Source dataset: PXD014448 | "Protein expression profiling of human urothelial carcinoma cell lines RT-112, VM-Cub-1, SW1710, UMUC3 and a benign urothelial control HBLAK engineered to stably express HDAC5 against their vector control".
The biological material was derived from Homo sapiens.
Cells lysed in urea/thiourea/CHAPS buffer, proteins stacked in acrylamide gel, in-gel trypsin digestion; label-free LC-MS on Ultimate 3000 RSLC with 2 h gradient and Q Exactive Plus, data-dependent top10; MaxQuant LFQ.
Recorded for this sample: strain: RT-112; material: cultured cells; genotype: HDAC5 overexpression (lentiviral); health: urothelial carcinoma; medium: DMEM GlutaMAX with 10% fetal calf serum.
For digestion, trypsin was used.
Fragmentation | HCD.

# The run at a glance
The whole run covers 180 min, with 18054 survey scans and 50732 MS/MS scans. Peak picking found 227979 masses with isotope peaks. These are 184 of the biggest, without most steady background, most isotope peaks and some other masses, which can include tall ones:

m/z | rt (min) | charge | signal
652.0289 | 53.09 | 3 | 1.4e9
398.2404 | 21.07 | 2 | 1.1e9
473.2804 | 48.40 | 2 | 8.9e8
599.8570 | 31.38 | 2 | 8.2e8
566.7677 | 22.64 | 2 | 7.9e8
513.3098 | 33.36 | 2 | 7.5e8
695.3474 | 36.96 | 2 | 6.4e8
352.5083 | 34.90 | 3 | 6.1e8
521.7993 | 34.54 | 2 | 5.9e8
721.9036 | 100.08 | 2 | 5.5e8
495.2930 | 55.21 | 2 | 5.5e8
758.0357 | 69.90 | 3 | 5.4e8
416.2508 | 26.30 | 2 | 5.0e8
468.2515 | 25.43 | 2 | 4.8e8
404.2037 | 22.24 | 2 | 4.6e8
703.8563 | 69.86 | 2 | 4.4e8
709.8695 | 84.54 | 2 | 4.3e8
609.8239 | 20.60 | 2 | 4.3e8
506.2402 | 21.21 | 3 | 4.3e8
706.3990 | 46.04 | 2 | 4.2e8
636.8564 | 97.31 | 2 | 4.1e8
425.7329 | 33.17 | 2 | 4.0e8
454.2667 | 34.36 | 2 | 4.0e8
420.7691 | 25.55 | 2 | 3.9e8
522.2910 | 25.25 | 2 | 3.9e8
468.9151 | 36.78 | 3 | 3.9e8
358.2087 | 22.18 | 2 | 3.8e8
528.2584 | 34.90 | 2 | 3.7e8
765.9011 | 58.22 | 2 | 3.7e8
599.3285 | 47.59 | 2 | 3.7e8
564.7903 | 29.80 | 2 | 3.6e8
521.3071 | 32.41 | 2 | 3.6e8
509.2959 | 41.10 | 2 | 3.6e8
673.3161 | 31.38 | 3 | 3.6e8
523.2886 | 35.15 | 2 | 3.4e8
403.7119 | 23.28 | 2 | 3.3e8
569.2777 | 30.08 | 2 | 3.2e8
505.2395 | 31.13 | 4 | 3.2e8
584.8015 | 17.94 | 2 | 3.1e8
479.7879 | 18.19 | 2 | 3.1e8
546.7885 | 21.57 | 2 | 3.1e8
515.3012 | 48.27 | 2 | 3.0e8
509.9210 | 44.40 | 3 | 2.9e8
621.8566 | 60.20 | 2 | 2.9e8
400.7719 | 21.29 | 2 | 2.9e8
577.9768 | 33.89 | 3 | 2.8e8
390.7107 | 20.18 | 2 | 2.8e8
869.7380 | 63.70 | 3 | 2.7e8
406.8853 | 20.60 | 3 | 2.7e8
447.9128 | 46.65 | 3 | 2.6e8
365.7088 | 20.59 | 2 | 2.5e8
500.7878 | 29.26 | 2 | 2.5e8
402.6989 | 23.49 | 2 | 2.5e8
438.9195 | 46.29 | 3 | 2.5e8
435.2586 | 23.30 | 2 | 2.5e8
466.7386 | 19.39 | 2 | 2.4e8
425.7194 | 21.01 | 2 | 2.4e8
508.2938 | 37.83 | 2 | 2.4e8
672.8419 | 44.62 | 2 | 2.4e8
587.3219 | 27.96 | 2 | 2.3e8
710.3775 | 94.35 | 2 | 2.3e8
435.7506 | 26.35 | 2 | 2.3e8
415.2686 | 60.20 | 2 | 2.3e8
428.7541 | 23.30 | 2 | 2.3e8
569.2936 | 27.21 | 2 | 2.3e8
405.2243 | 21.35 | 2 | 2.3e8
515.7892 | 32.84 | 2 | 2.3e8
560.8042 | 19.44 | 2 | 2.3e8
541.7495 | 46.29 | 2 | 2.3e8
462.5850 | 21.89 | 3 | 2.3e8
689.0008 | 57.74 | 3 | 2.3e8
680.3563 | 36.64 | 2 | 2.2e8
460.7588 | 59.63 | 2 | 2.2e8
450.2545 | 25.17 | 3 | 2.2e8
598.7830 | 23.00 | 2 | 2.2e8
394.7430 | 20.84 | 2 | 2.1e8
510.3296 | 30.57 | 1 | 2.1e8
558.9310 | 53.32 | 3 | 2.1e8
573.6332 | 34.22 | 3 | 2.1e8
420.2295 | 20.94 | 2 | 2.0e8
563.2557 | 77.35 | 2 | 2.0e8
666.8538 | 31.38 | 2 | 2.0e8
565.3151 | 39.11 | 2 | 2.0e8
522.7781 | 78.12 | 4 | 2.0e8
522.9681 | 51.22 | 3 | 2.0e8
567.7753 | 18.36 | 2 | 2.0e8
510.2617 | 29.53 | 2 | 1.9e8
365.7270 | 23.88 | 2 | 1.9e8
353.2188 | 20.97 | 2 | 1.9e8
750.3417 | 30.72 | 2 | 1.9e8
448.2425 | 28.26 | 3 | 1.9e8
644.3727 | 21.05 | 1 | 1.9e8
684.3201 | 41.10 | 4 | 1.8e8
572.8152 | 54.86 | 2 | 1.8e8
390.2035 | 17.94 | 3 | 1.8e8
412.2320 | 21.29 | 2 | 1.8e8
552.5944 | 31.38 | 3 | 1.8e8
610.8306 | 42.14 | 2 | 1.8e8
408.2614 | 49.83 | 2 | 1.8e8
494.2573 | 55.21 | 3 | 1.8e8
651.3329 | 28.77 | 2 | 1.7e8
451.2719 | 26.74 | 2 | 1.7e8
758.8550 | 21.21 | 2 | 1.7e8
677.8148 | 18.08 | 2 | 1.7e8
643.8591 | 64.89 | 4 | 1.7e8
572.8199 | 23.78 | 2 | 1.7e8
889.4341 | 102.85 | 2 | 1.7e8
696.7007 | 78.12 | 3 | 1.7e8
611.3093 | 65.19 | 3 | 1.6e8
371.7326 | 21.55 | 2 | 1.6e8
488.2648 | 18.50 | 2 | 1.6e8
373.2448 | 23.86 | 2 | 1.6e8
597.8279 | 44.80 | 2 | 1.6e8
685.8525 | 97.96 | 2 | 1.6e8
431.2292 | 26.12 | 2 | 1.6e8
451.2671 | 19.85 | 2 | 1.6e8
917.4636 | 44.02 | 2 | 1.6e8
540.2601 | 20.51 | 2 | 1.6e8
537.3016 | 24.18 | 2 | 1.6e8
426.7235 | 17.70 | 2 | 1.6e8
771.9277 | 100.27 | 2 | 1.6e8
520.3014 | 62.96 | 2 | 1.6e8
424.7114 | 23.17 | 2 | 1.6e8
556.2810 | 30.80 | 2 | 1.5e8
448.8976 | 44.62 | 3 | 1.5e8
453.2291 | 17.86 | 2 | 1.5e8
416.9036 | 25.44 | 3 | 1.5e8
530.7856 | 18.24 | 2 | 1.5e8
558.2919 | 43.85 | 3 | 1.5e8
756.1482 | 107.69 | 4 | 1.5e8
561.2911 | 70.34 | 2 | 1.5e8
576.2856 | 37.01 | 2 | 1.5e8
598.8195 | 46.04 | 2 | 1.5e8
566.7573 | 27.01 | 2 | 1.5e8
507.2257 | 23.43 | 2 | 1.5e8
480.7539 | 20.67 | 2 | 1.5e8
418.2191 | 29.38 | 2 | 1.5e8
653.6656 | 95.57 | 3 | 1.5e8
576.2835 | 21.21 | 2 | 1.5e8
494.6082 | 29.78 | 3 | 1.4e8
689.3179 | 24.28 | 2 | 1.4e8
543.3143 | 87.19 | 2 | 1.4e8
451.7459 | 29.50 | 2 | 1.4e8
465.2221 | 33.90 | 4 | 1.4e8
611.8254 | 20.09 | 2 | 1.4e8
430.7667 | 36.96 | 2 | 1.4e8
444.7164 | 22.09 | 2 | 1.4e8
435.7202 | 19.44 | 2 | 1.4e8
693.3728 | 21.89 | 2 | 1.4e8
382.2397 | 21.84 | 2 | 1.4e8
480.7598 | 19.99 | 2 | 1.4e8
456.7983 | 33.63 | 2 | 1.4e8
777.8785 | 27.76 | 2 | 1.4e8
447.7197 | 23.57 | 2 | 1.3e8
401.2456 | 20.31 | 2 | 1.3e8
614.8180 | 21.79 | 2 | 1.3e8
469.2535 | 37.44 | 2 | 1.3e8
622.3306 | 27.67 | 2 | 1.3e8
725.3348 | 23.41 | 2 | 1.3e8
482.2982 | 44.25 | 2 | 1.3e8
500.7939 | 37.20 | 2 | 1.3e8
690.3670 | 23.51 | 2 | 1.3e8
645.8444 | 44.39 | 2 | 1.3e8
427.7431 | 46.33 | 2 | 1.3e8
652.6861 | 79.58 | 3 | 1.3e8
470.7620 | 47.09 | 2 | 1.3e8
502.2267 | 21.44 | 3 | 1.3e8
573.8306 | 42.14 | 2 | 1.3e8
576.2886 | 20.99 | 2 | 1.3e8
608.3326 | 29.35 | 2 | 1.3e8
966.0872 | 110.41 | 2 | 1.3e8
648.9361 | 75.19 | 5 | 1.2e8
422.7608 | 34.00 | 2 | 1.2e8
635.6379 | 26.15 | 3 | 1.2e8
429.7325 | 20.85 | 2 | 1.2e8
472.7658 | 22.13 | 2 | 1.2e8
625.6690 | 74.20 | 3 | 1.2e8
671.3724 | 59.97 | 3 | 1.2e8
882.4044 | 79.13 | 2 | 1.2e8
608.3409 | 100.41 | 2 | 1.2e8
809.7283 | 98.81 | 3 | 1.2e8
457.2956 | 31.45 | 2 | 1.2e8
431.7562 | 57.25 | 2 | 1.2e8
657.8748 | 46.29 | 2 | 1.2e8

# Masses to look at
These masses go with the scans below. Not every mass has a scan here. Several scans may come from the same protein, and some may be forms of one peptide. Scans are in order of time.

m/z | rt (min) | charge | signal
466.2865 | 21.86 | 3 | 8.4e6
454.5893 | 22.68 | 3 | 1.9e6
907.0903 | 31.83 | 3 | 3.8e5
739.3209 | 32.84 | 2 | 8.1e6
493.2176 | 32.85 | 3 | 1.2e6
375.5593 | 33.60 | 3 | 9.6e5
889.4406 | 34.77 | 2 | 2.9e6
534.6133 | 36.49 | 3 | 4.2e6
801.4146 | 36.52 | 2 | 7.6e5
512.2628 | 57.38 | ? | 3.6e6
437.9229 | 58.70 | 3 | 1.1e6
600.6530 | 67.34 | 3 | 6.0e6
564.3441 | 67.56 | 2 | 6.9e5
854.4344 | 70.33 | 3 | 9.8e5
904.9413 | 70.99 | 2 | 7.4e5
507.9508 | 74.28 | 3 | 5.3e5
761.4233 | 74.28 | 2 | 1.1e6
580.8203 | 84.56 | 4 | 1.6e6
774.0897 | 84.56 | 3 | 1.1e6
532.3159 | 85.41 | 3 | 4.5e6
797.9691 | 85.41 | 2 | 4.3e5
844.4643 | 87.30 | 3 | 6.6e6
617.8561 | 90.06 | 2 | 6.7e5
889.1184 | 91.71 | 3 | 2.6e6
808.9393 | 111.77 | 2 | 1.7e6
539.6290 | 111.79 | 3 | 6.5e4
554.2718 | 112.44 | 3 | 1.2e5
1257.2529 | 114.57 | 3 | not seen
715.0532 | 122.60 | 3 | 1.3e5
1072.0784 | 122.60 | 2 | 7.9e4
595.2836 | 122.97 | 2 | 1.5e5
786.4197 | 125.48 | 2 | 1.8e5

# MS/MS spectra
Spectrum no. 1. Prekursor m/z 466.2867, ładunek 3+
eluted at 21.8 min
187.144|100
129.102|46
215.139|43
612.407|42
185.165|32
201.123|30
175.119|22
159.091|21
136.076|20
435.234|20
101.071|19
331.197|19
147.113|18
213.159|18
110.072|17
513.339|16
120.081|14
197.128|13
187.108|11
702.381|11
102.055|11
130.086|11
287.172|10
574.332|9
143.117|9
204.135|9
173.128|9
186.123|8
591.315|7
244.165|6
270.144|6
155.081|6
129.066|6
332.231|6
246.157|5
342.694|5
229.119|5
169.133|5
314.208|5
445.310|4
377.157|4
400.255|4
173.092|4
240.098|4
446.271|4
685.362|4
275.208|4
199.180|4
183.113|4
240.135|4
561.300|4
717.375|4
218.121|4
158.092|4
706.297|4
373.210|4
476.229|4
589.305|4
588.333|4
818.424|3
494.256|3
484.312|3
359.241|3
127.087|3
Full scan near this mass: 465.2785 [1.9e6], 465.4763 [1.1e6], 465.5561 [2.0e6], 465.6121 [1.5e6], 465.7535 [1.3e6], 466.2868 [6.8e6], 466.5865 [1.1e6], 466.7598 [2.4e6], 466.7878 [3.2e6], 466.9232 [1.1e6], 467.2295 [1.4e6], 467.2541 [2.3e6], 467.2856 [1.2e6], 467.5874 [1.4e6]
Peptide: KKAILTAVHM(ox)IR
Conf.: more likely than not
Fragment ions:
ion	m/z
y1	175.12
y3	435.23
y3²⁺	218.12
b2²⁺	129.10
y1-NH3	158.09
y3-CH4SO²⁺	186.12
imm. H	110.07

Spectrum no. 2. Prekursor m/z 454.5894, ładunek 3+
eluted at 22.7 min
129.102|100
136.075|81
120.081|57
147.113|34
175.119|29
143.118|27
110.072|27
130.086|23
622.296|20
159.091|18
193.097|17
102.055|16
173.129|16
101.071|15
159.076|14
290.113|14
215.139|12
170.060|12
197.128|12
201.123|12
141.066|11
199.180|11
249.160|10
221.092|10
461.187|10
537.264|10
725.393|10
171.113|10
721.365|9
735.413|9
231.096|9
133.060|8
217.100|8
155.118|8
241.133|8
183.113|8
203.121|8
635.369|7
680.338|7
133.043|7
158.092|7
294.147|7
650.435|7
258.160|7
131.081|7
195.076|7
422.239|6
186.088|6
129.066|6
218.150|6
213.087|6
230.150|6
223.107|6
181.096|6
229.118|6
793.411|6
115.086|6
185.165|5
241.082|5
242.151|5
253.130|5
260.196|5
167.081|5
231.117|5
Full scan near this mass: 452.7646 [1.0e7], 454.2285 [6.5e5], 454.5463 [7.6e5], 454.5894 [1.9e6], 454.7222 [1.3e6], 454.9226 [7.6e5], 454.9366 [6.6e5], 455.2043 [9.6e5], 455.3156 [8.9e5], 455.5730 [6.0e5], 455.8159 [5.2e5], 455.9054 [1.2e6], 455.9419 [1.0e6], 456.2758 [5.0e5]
Peptide: HDAHLLITNSIK
Conf.: highly likely
Fragment ions:
ion	m/z
y1	147.11
y2	260.20
b4	461.19
b4²⁺	231.10
y1-H2O	129.10
y1-NH3	130.09
imm. H	110.07

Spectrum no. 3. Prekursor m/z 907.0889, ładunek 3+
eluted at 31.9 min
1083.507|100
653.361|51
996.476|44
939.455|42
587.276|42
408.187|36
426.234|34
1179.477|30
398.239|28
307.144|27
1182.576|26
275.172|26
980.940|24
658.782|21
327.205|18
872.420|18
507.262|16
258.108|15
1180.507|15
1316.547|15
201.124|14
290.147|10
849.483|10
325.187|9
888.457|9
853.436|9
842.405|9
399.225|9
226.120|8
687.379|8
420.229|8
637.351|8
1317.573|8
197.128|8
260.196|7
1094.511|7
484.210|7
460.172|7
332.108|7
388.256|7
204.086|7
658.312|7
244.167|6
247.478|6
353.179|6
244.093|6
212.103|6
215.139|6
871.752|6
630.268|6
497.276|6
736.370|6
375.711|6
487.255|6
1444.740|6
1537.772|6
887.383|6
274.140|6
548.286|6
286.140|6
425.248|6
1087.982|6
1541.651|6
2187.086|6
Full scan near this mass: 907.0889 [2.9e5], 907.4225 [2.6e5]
Peptide: NKNVM(ox)SAFGLTDDQVSGPPSAPAEDR
Conf.: highly likely
Fragment ions:
ion	m/z
y2	290.15
y5	587.28
y6	658.31
y8	842.41
y9	939.46
y10	996.48
y11	1083.51
y12	1182.58
b2-NH3	226.12
int(TDD)	332.11
int(TDDQ)	460.17

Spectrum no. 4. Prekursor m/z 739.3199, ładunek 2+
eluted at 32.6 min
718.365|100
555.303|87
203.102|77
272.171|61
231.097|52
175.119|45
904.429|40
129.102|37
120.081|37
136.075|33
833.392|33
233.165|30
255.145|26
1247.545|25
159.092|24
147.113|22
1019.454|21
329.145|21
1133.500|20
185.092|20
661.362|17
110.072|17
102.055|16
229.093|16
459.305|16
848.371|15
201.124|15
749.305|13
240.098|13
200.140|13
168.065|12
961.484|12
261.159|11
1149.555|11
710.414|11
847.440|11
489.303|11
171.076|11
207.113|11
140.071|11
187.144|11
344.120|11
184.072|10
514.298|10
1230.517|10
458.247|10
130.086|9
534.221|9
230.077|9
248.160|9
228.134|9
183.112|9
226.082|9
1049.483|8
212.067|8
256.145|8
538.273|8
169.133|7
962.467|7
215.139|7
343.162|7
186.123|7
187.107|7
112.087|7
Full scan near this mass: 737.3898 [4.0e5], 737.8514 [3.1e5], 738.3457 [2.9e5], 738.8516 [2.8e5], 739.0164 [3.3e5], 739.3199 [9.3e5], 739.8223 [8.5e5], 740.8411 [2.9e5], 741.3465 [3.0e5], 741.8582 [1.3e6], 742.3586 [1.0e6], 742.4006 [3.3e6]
Peptide: TENNDADYPWPR
Conf.: almost certain
Fragment ions:
ion	m/z
y1	175.12
y2	272.17
y3	458.25
y4	555.30
y5	718.37
y6	833.39
y7	904.43
y8	1019.45
y9	1133.50
y10	1247.55
b2	231.10
y2-NH3	255.15
y4-NH3	538.27
y10-NH3	1230.52
a2	203.10
int(NN)	229.09
int(ND)	230.08
int(NND)	344.12
imm. E	102.06
imm. R-NH3	112.09
imm. Y	136.08
imm. W	159.09

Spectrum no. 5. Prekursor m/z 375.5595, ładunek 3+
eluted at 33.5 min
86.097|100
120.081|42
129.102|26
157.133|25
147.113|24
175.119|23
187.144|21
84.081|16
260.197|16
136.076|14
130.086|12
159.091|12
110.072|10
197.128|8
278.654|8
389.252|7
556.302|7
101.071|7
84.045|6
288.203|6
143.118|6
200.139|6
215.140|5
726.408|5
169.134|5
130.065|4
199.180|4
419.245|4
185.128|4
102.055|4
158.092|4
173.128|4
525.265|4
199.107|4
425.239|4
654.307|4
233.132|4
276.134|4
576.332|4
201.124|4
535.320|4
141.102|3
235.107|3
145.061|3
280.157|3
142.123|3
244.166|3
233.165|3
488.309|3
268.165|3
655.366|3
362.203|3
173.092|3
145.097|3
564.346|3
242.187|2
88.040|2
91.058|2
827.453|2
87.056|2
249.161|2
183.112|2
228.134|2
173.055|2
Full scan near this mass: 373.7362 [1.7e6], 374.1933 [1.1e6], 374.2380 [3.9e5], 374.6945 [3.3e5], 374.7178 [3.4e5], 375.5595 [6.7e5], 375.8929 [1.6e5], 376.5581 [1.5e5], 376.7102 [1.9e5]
Peptide: AILTAVHMIR
Conf.: almost certain
Fragment ions:
ion	m/z
y1	175.12
y2	288.20
y3	419.25
y4	556.30
y4²⁺	278.65
y5	655.37
y6	726.41
y7	827.45
b2	185.13
y1-NH3	158.09
a2	157.13
imm. L/I	86.10
imm. H	110.07

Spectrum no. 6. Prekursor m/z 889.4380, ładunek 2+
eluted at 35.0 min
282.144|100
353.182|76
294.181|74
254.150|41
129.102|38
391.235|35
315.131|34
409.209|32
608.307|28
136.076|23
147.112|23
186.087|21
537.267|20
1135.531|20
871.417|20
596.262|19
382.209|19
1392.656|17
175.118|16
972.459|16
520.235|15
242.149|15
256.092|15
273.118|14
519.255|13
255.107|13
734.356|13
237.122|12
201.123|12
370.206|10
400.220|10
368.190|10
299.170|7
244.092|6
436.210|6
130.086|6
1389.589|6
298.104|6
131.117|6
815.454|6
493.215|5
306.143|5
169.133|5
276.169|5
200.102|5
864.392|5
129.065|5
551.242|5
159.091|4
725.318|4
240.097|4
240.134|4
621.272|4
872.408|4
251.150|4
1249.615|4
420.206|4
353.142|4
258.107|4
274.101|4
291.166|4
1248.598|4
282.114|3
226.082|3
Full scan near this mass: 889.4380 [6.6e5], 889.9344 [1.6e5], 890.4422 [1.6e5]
Peptide: GQSLGSLYTHLQGC(cam)TR
Conf.: almost certain
Fragment ions:
ion	m/z
y1	175.12
y2	276.17
y4	493.22
y5	621.27
y6	734.36
y7	871.42
y8	972.46
y9	1135.53
y10	1248.60
y12	1392.66
b2	186.09
b3	273.12
b3-H2O	255.11
b3-NH3	256.09
b4-H2O	368.19
int(LQG)	299.17
imm. Y	136.08

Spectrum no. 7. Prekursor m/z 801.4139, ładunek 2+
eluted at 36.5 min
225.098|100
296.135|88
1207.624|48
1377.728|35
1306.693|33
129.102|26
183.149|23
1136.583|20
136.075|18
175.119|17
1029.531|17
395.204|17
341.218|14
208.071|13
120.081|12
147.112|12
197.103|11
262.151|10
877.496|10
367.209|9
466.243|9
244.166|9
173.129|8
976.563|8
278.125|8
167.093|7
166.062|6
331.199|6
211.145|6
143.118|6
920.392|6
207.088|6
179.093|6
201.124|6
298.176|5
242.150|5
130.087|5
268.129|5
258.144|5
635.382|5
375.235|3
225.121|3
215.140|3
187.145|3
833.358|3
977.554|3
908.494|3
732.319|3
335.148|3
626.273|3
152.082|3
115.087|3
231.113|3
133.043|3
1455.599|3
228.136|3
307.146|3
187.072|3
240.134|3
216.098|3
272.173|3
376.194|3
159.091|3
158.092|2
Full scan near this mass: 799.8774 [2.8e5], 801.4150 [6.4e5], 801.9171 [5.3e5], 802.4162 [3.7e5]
Peptide: SHAVAC(cam)VNQFIISR
Conf.: almost certain
Fragment ions:
ion	m/z
y1	175.12
y2	262.15
y3	375.24
y5	635.38
y7	877.50
y8	976.56
y9	1136.58
y10	1207.62
y11	1306.69
y12	1377.73
b2	225.10
b3	296.14
b4	395.20
b5	466.24
b6	626.27
y1-NH3	158.09
b2-H2O	207.09
b3-H2O	278.13
a2	197.10
a4	367.21
int(IS-CO)	173.13
int(IS)	201.12
int(AVA)	242.15
imm. F	120.08
imm. C(cam)	133.04

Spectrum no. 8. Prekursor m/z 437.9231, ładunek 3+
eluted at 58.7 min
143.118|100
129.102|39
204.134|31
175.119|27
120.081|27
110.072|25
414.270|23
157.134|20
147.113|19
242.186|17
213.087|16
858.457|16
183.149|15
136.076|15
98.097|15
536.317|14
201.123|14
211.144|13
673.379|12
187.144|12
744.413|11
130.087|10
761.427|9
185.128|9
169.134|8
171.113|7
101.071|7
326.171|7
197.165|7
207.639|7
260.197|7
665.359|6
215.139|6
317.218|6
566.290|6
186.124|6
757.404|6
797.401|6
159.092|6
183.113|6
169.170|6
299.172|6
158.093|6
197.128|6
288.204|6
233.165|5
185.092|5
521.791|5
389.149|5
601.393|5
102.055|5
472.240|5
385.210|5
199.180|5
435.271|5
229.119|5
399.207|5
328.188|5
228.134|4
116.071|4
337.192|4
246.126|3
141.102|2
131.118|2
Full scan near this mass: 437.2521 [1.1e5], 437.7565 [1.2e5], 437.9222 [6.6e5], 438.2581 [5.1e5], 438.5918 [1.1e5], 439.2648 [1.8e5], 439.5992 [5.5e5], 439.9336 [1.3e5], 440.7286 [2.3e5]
Peptide: (cam)-IVALNAHTFLR
Conf.: highly likely
Fragment ions:
ion	m/z
y1	175.12
y2	288.20
y3	435.27
y4	536.32
y5	673.38
y5²⁺	337.19
y6	744.41
y7	858.46
y9²⁺	521.79
b1	171.11
y1-NH3	158.09
y5-H2O²⁺	328.19
a1	143.12
a2	242.19
int(ALN)	299.17
imm. H	110.07
imm. F	120.08

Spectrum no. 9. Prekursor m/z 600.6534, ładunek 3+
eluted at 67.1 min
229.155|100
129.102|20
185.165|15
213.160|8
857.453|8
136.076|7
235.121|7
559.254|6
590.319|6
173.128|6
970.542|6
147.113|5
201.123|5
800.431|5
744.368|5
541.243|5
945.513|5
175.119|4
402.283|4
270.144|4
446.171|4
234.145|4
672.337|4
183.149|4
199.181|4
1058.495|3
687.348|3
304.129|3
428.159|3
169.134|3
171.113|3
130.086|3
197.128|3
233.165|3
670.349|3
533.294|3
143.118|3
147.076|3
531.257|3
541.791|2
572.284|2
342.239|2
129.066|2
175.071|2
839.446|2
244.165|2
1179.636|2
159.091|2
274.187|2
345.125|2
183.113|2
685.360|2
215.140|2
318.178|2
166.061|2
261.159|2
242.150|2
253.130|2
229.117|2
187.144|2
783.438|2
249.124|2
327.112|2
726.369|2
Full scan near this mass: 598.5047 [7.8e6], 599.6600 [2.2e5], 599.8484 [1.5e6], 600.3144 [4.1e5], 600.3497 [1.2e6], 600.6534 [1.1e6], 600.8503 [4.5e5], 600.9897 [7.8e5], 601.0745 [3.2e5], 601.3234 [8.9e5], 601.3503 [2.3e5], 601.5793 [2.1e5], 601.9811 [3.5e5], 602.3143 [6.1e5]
Peptide: SSFLSVPHWIEDVRK
Conf.: highly likely
Fragment ions:
ion	m/z
y1	147.11
y3	402.28
y7	945.51
y8²⁺	541.79
y9	1179.64
y9²⁺	590.32
b2	175.07
y1-H2O	129.10
y1-NH3	130.09
b3-H2O	304.13
a2	147.08
imm. W	159.09

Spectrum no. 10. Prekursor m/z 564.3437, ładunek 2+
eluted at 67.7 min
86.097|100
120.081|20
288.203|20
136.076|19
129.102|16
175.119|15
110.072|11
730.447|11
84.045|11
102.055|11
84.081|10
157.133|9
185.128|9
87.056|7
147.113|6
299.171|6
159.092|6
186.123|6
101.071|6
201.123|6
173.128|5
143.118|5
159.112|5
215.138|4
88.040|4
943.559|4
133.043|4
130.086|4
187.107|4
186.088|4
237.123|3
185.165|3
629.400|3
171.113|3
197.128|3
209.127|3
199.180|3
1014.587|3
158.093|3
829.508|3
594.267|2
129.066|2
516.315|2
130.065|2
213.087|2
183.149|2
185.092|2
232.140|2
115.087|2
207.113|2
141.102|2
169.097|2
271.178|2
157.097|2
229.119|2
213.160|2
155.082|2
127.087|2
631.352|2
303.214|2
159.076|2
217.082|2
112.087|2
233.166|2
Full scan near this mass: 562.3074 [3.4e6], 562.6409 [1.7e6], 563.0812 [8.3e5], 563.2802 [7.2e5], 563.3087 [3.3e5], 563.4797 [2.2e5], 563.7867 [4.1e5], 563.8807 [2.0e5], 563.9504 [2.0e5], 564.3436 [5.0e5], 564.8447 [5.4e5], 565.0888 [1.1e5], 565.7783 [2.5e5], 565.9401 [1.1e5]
Peptide: IANVTLIDLR
Conf.: almost certain
Fragment ions:
ion	m/z
y1	175.12
y2	288.20
y4	516.32
y5	629.40
y6	730.45
y7	829.51
y8	943.56
y9	1014.59
b2	185.13
b3	299.17
y1-NH3	158.09
a2	157.13
a3	271.18
int(VT-CO)	173.13
int(AN)	186.09
int(TL-H2O)	197.13
int(VT)	201.12
int(TL)	215.14
int(ID)	229.12
imm. L/I	86.10
imm. N	87.06
imm. D	88.04
imm. R-NH3	112.09

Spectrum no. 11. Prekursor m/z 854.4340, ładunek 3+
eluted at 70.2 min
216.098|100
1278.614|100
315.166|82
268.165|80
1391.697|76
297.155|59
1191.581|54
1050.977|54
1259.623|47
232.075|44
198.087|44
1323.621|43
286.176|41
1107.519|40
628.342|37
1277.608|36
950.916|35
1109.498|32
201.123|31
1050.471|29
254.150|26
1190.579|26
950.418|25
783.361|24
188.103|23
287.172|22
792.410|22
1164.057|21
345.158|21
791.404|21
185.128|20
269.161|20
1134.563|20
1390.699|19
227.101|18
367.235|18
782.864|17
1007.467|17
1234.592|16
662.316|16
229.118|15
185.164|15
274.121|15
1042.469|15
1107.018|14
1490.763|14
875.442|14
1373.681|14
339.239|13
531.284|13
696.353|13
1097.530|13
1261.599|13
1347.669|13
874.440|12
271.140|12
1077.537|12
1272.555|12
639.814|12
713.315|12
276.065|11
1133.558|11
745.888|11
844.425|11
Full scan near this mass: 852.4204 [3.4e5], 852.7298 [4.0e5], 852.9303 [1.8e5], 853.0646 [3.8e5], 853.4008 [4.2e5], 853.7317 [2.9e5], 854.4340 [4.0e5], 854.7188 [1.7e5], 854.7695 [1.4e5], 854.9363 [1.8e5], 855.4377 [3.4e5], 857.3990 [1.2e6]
Peptide: not identified

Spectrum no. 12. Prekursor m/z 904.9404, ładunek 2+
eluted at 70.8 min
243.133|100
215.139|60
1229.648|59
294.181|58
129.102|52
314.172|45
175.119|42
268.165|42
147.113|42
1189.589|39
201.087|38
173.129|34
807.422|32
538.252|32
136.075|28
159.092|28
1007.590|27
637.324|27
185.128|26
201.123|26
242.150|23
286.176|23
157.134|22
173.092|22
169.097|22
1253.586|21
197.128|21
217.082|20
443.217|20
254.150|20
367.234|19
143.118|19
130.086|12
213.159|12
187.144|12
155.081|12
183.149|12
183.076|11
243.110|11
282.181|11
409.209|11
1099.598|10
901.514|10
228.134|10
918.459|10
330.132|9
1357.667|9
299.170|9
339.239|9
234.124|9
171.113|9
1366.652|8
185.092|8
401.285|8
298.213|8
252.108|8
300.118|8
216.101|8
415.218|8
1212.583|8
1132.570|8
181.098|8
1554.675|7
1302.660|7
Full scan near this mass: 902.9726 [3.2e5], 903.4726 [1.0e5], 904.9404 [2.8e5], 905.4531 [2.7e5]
Peptide: LEAELGNM(ox)QGLVEDFK
Conf.: almost certain
Fragment ions:
ion	m/z
y1	147.11
y2	294.18
y3	409.21
y4	538.25
y5	637.32
y7	807.42
y11	1253.59
y12	1366.65
b2	243.13
b3	314.17
b4	443.22
y1-H2O	129.10
y1-NH3	130.09
y8-NH3	918.46
y10-CH4SO	1132.57
y11-CH4SO	1189.59
a2	215.14
a3	286.18
a4	415.22
int(QGL)	299.17
int(EAE)	330.13

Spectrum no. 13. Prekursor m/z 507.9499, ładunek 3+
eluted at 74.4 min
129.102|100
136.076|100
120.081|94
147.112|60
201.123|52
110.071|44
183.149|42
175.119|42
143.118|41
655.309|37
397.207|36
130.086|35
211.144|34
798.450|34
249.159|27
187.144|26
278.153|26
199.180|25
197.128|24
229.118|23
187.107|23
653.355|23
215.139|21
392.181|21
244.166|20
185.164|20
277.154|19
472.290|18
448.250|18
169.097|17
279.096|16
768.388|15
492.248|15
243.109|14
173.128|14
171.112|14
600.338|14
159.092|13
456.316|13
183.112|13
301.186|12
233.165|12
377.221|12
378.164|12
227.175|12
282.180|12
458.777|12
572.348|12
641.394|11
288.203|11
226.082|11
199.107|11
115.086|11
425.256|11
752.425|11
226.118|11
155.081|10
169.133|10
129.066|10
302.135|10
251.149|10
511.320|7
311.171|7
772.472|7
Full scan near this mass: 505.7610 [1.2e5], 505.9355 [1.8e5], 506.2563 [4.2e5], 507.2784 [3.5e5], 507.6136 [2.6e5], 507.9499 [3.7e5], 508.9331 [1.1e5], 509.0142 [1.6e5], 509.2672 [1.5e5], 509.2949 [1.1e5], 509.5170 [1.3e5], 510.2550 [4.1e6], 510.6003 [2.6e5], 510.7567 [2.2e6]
Peptide: NQLSALPPELGNLR
Conf.: highly likely
Fragment ions:
ion	m/z
y1	175.12
y2	288.20
y5	572.35
y7	798.45
y8²⁺	448.25
b2	243.11
b2-NH3	226.08

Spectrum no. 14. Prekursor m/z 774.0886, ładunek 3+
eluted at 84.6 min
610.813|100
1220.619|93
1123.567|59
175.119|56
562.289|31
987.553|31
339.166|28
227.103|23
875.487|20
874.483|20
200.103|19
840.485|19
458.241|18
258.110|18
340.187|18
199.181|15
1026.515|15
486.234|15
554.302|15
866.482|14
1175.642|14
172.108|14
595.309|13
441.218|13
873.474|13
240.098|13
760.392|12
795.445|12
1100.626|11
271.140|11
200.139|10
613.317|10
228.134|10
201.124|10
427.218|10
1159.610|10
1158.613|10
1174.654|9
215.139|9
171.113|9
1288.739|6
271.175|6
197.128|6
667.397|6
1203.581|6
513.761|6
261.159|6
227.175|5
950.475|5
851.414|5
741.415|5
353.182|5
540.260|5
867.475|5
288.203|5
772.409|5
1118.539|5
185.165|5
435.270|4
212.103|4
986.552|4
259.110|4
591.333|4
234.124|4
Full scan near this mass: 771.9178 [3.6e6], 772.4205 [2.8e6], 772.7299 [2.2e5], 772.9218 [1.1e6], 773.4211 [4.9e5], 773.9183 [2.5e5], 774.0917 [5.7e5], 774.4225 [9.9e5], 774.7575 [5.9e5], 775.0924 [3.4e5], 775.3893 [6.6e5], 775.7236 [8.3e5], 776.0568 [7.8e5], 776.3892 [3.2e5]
Peptide: KVPELSSVFLPPC(cam)AQLLHER
Conf.: almost certain
Fragment ions:
ion	m/z
y1	175.12
y3	441.22
y4	554.30
y5	667.40
y6	795.45
y7	866.48
y8	1026.52
y8²⁺	513.76
y9	1123.57
y9²⁺	562.29
y10	1220.62
y10²⁺	610.81
b7	741.42
b8	840.49
b9	987.55
b10	1100.63
y10-NH3	1203.58
int(AQ-CO)	172.11
int(VP)	197.13
int(LL-CO)	199.18
int(AQ)	200.10
int(LS)	201.12
int(PE)	227.10
int(LL)	227.18
int(FL)	261.16
int(PEL)	340.19
int(PELS)	427.22
int(PELSSV)	613.32

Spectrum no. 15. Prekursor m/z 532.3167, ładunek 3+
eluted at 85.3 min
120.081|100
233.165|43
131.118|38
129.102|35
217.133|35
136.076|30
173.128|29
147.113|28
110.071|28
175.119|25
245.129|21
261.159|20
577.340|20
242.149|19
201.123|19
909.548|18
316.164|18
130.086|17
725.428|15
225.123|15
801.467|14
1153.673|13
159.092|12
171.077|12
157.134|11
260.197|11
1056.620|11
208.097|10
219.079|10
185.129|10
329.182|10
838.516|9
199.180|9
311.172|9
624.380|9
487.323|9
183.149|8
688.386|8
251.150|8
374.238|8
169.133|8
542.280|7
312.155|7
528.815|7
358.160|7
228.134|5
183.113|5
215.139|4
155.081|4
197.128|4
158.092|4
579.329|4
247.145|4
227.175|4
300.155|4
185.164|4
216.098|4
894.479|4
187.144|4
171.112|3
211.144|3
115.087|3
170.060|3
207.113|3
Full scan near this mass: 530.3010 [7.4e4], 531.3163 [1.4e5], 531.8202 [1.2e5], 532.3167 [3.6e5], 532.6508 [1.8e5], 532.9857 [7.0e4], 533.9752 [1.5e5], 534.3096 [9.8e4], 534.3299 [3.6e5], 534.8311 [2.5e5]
Peptide: LQSLPFALTHLNLK
Conf.: almost certain
Fragment ions:
ion	m/z
y1	147.11
y2	260.20
y3	374.24
y4	487.32
y5	624.38
y6	725.43
y7	838.52
y8	909.55
y9	1056.62
y9²⁺	528.82
y10	1153.67
y10²⁺	577.34
b2	242.15
b3	329.18
y1-H2O	129.10
y1-NH3	130.09
b2-NH3	225.12
b3-H2O	311.17
b3-NH3	312.16
int(AL-CO)	157.13
int(SL-CO)	173.13
int(SL-H2O)	183.11
int(LP-CO)	183.15
int(AL)	185.13
int(LT-CO)	187.14
int(LT-H2O)	197.13
int(SL)	201.12
int(LP)	211.14
int(LT)	215.14
int(QS)	216.10
int(PF-CO)	217.13
int(LN)	228.13
int(PF)	245.13
int(HL)	251.15
int(PFA)	316.16
imm. H	110.07
imm. F	120.08

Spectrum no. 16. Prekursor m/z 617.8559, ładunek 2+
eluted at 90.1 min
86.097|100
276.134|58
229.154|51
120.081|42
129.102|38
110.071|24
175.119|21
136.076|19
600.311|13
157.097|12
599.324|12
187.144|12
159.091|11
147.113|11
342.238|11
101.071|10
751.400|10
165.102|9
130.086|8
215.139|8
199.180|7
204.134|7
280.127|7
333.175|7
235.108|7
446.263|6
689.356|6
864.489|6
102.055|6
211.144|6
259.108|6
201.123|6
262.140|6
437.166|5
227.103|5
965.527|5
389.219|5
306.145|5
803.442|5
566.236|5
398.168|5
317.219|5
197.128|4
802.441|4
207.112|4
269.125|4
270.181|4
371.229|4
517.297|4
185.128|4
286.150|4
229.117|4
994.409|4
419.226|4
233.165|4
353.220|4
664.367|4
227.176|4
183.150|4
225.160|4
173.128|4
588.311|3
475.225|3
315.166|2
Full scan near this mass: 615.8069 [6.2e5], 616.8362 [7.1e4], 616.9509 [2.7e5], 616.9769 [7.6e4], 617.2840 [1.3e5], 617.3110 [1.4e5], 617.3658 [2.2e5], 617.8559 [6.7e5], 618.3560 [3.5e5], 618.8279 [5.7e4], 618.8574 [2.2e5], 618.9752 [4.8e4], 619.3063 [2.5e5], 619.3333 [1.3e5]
Peptide: GVLTLSFALADK
Conf.: almost certain
Fragment ions:
ion	m/z
y1	147.11
y2	262.14
y3	333.18
y4	446.26
y5	517.30
y6	664.37
y7	751.40
y8	864.49
y9	965.53
b2	157.10
b3	270.18
b4	371.23
y1-NH3	130.09
y3-H2O	315.17
b4-H2O	353.22
a2	129.10
int(SFA)	306.15
int(LSFA)	419.23
imm. L/I	86.10
imm. F	120.08

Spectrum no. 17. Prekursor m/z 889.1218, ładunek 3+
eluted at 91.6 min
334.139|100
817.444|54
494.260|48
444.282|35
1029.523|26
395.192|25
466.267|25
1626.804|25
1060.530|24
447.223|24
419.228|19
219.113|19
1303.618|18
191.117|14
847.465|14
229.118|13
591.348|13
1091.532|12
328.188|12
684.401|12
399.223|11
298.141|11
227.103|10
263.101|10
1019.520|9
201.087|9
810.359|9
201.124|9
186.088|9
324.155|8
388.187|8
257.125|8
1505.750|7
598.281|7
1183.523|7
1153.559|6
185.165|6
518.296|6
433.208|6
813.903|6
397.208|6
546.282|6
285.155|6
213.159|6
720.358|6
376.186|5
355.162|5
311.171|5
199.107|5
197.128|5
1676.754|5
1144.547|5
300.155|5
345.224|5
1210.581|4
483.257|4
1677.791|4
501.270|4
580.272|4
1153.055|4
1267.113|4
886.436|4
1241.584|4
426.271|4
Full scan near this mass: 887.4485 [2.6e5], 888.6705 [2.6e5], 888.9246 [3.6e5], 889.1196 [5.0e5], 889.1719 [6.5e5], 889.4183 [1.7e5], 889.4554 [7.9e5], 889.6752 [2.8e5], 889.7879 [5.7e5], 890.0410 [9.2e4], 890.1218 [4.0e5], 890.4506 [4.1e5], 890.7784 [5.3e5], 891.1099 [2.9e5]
Peptide: AFDLVPPEAVPEQKDPDPEFPTVK
Conf.: highly likely
Fragment ions:
ion	m/z
y4	444.28
y5	591.35
y7	817.44
y9	1029.52
y10	1144.55
y14	1626.80
y14²⁺	813.90
y19²⁺	1060.53
b2	219.11
b3	334.14
b4	447.22
b22²⁺	1210.58
y4-H2O	426.27
a2	191.12
a4	419.23
int(LV-CO)	185.17
int(VP)	197.13
int(PT)	199.11
int(EA)	201.09
int(TV)	201.12
int(LV)	213.16
int(PE)	227.10
int(DL)	229.12
int(FD)	263.10
int(PEA)	298.14
int(EAV)	300.16
int(PPE)	324.16
int(DLV)	328.19
int(PEQ)	355.16
int(FDL)	376.19
int(PPEA)	395.19
int(PEAV)	397.21
int(PEQK)	483.26
int(PPEAV)	494.26
int(PEQKD)	598.28

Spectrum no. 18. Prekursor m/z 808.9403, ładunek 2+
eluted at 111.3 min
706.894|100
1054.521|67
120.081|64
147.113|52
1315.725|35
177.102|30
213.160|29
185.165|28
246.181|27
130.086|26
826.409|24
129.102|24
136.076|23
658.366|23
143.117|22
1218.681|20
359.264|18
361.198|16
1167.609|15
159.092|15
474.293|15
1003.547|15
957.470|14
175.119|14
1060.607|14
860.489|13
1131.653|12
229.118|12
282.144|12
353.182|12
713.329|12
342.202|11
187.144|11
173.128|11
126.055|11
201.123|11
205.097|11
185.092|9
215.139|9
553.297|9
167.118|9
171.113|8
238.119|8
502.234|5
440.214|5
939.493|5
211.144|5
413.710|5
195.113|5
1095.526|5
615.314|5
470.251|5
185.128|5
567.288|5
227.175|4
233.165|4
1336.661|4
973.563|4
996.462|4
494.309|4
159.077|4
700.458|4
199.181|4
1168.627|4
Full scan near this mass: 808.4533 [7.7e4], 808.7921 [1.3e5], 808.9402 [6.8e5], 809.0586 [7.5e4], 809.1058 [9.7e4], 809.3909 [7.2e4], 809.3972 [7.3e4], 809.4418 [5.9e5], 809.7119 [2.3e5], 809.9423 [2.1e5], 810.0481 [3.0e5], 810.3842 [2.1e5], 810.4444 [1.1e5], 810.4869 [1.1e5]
Peptide: GFPPSASLC(cam)LLDLVK
Conf.: almost certain
Fragment ions:
ion	m/z
y1	147.11
y2	246.18
y3	359.26
y4	474.29
y6	700.46
y7	860.49
y8	973.56
y9	1060.61
y10	1131.65
y11	1218.68
y12	1315.73
y12²⁺	658.37
y13²⁺	706.89
b2	205.10
y1-H2O	129.10
y1-NH3	130.09
a2	177.10
int(SA)	159.08
int(PP-CO)	167.12
int(SL-CO)	173.13
int(PS)	185.09
int(LV-CO)	185.17
int(PP)	195.11
int(LL-CO)	199.18
int(SL)	201.12
int(LV)	213.16
int(LL)	227.18
int(LD)	229.12
int(PPS)	282.14
int(LLD)	342.20
int(PPSA)	353.18
int(PPSAS)	440.21
int(C(cam)LLD)	502.23
int(PPSASL)	553.30
imm. F	120.08

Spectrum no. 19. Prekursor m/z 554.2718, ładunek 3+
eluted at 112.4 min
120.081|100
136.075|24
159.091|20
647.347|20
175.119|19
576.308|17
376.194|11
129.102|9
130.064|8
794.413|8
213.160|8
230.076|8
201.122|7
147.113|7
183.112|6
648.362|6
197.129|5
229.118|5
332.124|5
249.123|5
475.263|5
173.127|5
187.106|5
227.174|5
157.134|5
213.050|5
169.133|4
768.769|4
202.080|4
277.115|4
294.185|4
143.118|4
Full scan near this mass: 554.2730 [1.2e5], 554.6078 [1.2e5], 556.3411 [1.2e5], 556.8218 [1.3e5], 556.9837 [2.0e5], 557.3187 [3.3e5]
Peptide: DNFETFLFATVSNR
Conf.: almost certain
Fragment ions:
ion	m/z
y1	175.12
y3	376.19
y4	475.26
y5	576.31
y6	647.35
y7	794.41
b2	230.08
b2-NH3	213.05
a2	202.08
int(TV-CO)	173.13
int(TV-H2O)	183.11
int(VS)	187.11
int(TV)	201.12
int(TF)	249.12
imm. F	120.08

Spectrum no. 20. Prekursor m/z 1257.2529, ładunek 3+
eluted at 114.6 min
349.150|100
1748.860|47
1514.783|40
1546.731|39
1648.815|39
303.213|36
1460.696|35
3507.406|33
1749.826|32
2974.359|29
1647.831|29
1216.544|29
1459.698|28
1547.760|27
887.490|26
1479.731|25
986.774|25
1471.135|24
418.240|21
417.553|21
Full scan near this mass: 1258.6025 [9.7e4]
Peptide: GQYLQLQELEC(cam)DWEEVTTSGPC(cam)GEESVLLDRK with an M+1 precursor
Conf.: about even
Fragment ions:
ion	m/z
y2	303.21
y3	418.24
y13	1459.70
y14	1546.73
y15	1647.83
y16	1748.86
b3	349.15
y13 M+1	1460.70

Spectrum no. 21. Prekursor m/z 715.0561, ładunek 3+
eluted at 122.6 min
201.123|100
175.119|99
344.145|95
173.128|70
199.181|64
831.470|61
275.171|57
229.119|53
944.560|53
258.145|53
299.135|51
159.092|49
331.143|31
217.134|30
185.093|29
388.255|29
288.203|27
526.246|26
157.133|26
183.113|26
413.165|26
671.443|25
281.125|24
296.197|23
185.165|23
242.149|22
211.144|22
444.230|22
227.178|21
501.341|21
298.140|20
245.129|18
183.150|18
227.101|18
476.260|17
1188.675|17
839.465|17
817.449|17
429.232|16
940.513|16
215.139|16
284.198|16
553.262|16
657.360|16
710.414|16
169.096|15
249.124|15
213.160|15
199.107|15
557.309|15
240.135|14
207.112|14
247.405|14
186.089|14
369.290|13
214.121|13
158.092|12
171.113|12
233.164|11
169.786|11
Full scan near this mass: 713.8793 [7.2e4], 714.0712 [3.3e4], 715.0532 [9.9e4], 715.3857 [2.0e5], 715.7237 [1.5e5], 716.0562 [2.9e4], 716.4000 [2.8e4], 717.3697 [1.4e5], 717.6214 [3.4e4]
Peptide: LDDLSLPSNPFLC(cam)GILIQK
Conf.: almost certain
Fragment ions:
ion	m/z
y2	275.17
y3	388.26
y4	501.34
y6	671.44
y7	831.47
y8	944.56
y10	1188.68
b2	229.12
b3	344.15
y2-NH3	258.15
b5-H2O	526.25
a2	201.12
int(PSN-H2O)	281.13
int(GIL)	284.20
int(PSN)	299.14
int(LC(cam)G)	331.14
int(DLSL)	429.23
int(LC(cam)GI)	444.23

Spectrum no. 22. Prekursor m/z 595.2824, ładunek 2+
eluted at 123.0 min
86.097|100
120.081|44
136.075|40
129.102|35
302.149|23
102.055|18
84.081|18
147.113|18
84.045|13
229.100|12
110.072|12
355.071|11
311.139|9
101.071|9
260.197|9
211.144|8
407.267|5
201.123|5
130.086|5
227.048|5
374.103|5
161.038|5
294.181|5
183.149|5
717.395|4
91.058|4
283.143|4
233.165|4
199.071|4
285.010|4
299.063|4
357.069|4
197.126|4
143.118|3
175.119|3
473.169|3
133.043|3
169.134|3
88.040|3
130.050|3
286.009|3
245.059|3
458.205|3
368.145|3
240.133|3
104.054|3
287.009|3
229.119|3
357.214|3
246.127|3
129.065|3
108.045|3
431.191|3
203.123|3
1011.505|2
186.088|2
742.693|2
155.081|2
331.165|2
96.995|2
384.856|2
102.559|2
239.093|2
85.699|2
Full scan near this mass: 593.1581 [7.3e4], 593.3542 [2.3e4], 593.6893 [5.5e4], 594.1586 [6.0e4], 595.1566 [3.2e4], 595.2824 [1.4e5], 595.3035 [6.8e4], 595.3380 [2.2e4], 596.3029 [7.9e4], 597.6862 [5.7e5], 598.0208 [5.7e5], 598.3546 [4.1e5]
Peptide: C(pyrocam)TEVFYFLK
Conf.: more likely than not
Fragment ions:
ion	m/z
y1	147.11
y2	260.20
y3	407.27
y5	717.40
b2	245.06
b3	374.10
b4	473.17
y1-H2O	129.10
y1-NH3	130.09
b2-H2O	227.05
int(EV-CO)	201.12
int(EV)	229.12
int(FY-CO)	283.14
int(FY)	311.14
int(FYF)	458.21
imm. E-H2O	84.05
imm. K-NH3	84.08
imm. L/I	86.10
imm. E	102.06
imm. F	120.08
imm. Y	136.08

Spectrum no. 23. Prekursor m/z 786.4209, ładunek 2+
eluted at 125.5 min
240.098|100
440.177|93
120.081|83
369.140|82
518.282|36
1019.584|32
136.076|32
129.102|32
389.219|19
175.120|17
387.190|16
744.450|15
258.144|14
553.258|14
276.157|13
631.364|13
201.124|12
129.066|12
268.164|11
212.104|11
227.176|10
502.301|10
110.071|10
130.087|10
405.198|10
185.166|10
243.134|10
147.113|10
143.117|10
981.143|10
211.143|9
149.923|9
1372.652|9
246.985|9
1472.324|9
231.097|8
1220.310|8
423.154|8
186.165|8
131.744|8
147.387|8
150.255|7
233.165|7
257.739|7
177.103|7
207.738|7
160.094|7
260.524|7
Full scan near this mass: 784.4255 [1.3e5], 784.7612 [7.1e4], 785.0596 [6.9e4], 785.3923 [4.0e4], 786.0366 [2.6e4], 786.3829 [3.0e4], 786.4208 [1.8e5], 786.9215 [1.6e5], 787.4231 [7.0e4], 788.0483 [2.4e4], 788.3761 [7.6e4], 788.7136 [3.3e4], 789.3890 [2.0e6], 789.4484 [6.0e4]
Peptide: (pyro)-QQEALFQLLIEEK
Conf.: almost certain
Fragment ions:
ion	m/z
y1	147.11
y2	276.16
y3	405.20
y4	518.28
y5	631.36
y6	744.45
y8	1019.58
b2	240.10
b3	369.14
b4	440.18
b5	553.26
y1-H2O	129.10
y1-NH3	130.09
y2-H2O	258.14
y3-H2O	387.19
b4-NH3	423.15
a2	212.10
int(LL)	227.18
int(IE)	243.13
int(LFQ)	389.22
int(LFQL)	502.30
imm. F	120.08

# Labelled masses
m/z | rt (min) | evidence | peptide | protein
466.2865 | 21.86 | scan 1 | KKAILTAVHM(ox)IR (uncertain) | AP1G2, if the peptide is right
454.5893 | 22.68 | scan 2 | HDAHLLITNSIK | AP1G2
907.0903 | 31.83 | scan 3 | NKNVM(ox)SAFGLTDDQVSGPPSAPAEDR | TFG
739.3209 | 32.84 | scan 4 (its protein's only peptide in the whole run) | TENNDADYPWPR | UPK1B (rests on one peptide)
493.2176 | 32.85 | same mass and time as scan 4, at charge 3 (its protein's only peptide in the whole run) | TENNDADYPWPR | UPK1B (rests on one peptide)
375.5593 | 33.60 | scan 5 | AILTAVHMIR | AP1G2
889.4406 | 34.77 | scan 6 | GQSLGSLYTHLQGC(cam)TR | EVPL
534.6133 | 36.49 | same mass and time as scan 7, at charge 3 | SHAVAC(cam)VNQFIISR | TNPO1
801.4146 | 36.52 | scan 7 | SHAVAC(cam)VNQFIISR | TNPO1
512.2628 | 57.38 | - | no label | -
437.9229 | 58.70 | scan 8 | (cam)-IVALNAHTFLR | FBL (or a close relative)
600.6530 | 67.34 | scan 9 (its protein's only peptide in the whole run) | SSFLSVPHWIEDVRK | RAB43 (rests on one peptide)
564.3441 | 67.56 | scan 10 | IANVTLIDLR | KDM2A
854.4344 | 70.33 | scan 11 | no label | -
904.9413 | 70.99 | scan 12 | LEAELGNM(ox)QGLVEDFK | KRT8 (or a close relative)
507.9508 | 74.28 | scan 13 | NQLSALPPELGNLR | SCRIB
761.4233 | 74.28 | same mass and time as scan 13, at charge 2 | NQLSALPPELGNLR | SCRIB
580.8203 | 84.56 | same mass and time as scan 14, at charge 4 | KVPELSSVFLPPC(cam)AQLLHER | AP1G2
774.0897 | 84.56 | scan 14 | KVPELSSVFLPPC(cam)AQLLHER | AP1G2
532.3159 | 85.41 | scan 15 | LQSLPFALTHLNLK | SCRIB
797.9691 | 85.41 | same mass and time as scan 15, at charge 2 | LQSLPFALTHLNLK | SCRIB
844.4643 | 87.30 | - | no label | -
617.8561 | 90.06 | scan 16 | GVLTLSFALADK | PGM2
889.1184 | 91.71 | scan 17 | AFDLVPPEAVPEQKDPDPEFPTVK | PGM2
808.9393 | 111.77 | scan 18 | GFPPSASLC(cam)LLDLVK | PRKDC
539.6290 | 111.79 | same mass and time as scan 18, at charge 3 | GFPPSASLC(cam)LLDLVK | PRKDC
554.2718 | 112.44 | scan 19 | DNFETFLFATVSNR | ZNFX1
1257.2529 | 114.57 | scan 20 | GQYLQLQELEC(cam)DWEEVTTSGPC(cam)GEESVLLDRK with an M+1 precursor (uncertain) | EVPL, if the peptide is right
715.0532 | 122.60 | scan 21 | LDDLSLPSNPFLC(cam)GILIQK | ZFYVE16
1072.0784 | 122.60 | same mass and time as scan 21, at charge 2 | LDDLSLPSNPFLC(cam)GILIQK | ZFYVE16
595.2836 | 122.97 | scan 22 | C(pyrocam)TEVFYFLK (uncertain) | ZFYVE16, if the peptide is right
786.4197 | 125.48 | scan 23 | (pyro)-QQEALFQLLIEEK | INPP1

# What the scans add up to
- Scans 2, 5 and 14: 3 peptides of AP-1 complex subunit gamma-like 2 (AP1G2, O75843). These scans cover residues 98-109 and 158-187 of its 785 residues. Scan 1 may belong here too.
- Scans 13 and 15: 2 peptides of Protein scribble homolog (SCRIB, Q14160). These scans cover residues 207-220 and 370-383 of its 1655 residues.
- Scans 16 and 17: 2 peptides of Phosphopentomutase (PGM2, Q96G03). These scans cover residues 269-292 and 301-312 of its 612 residues.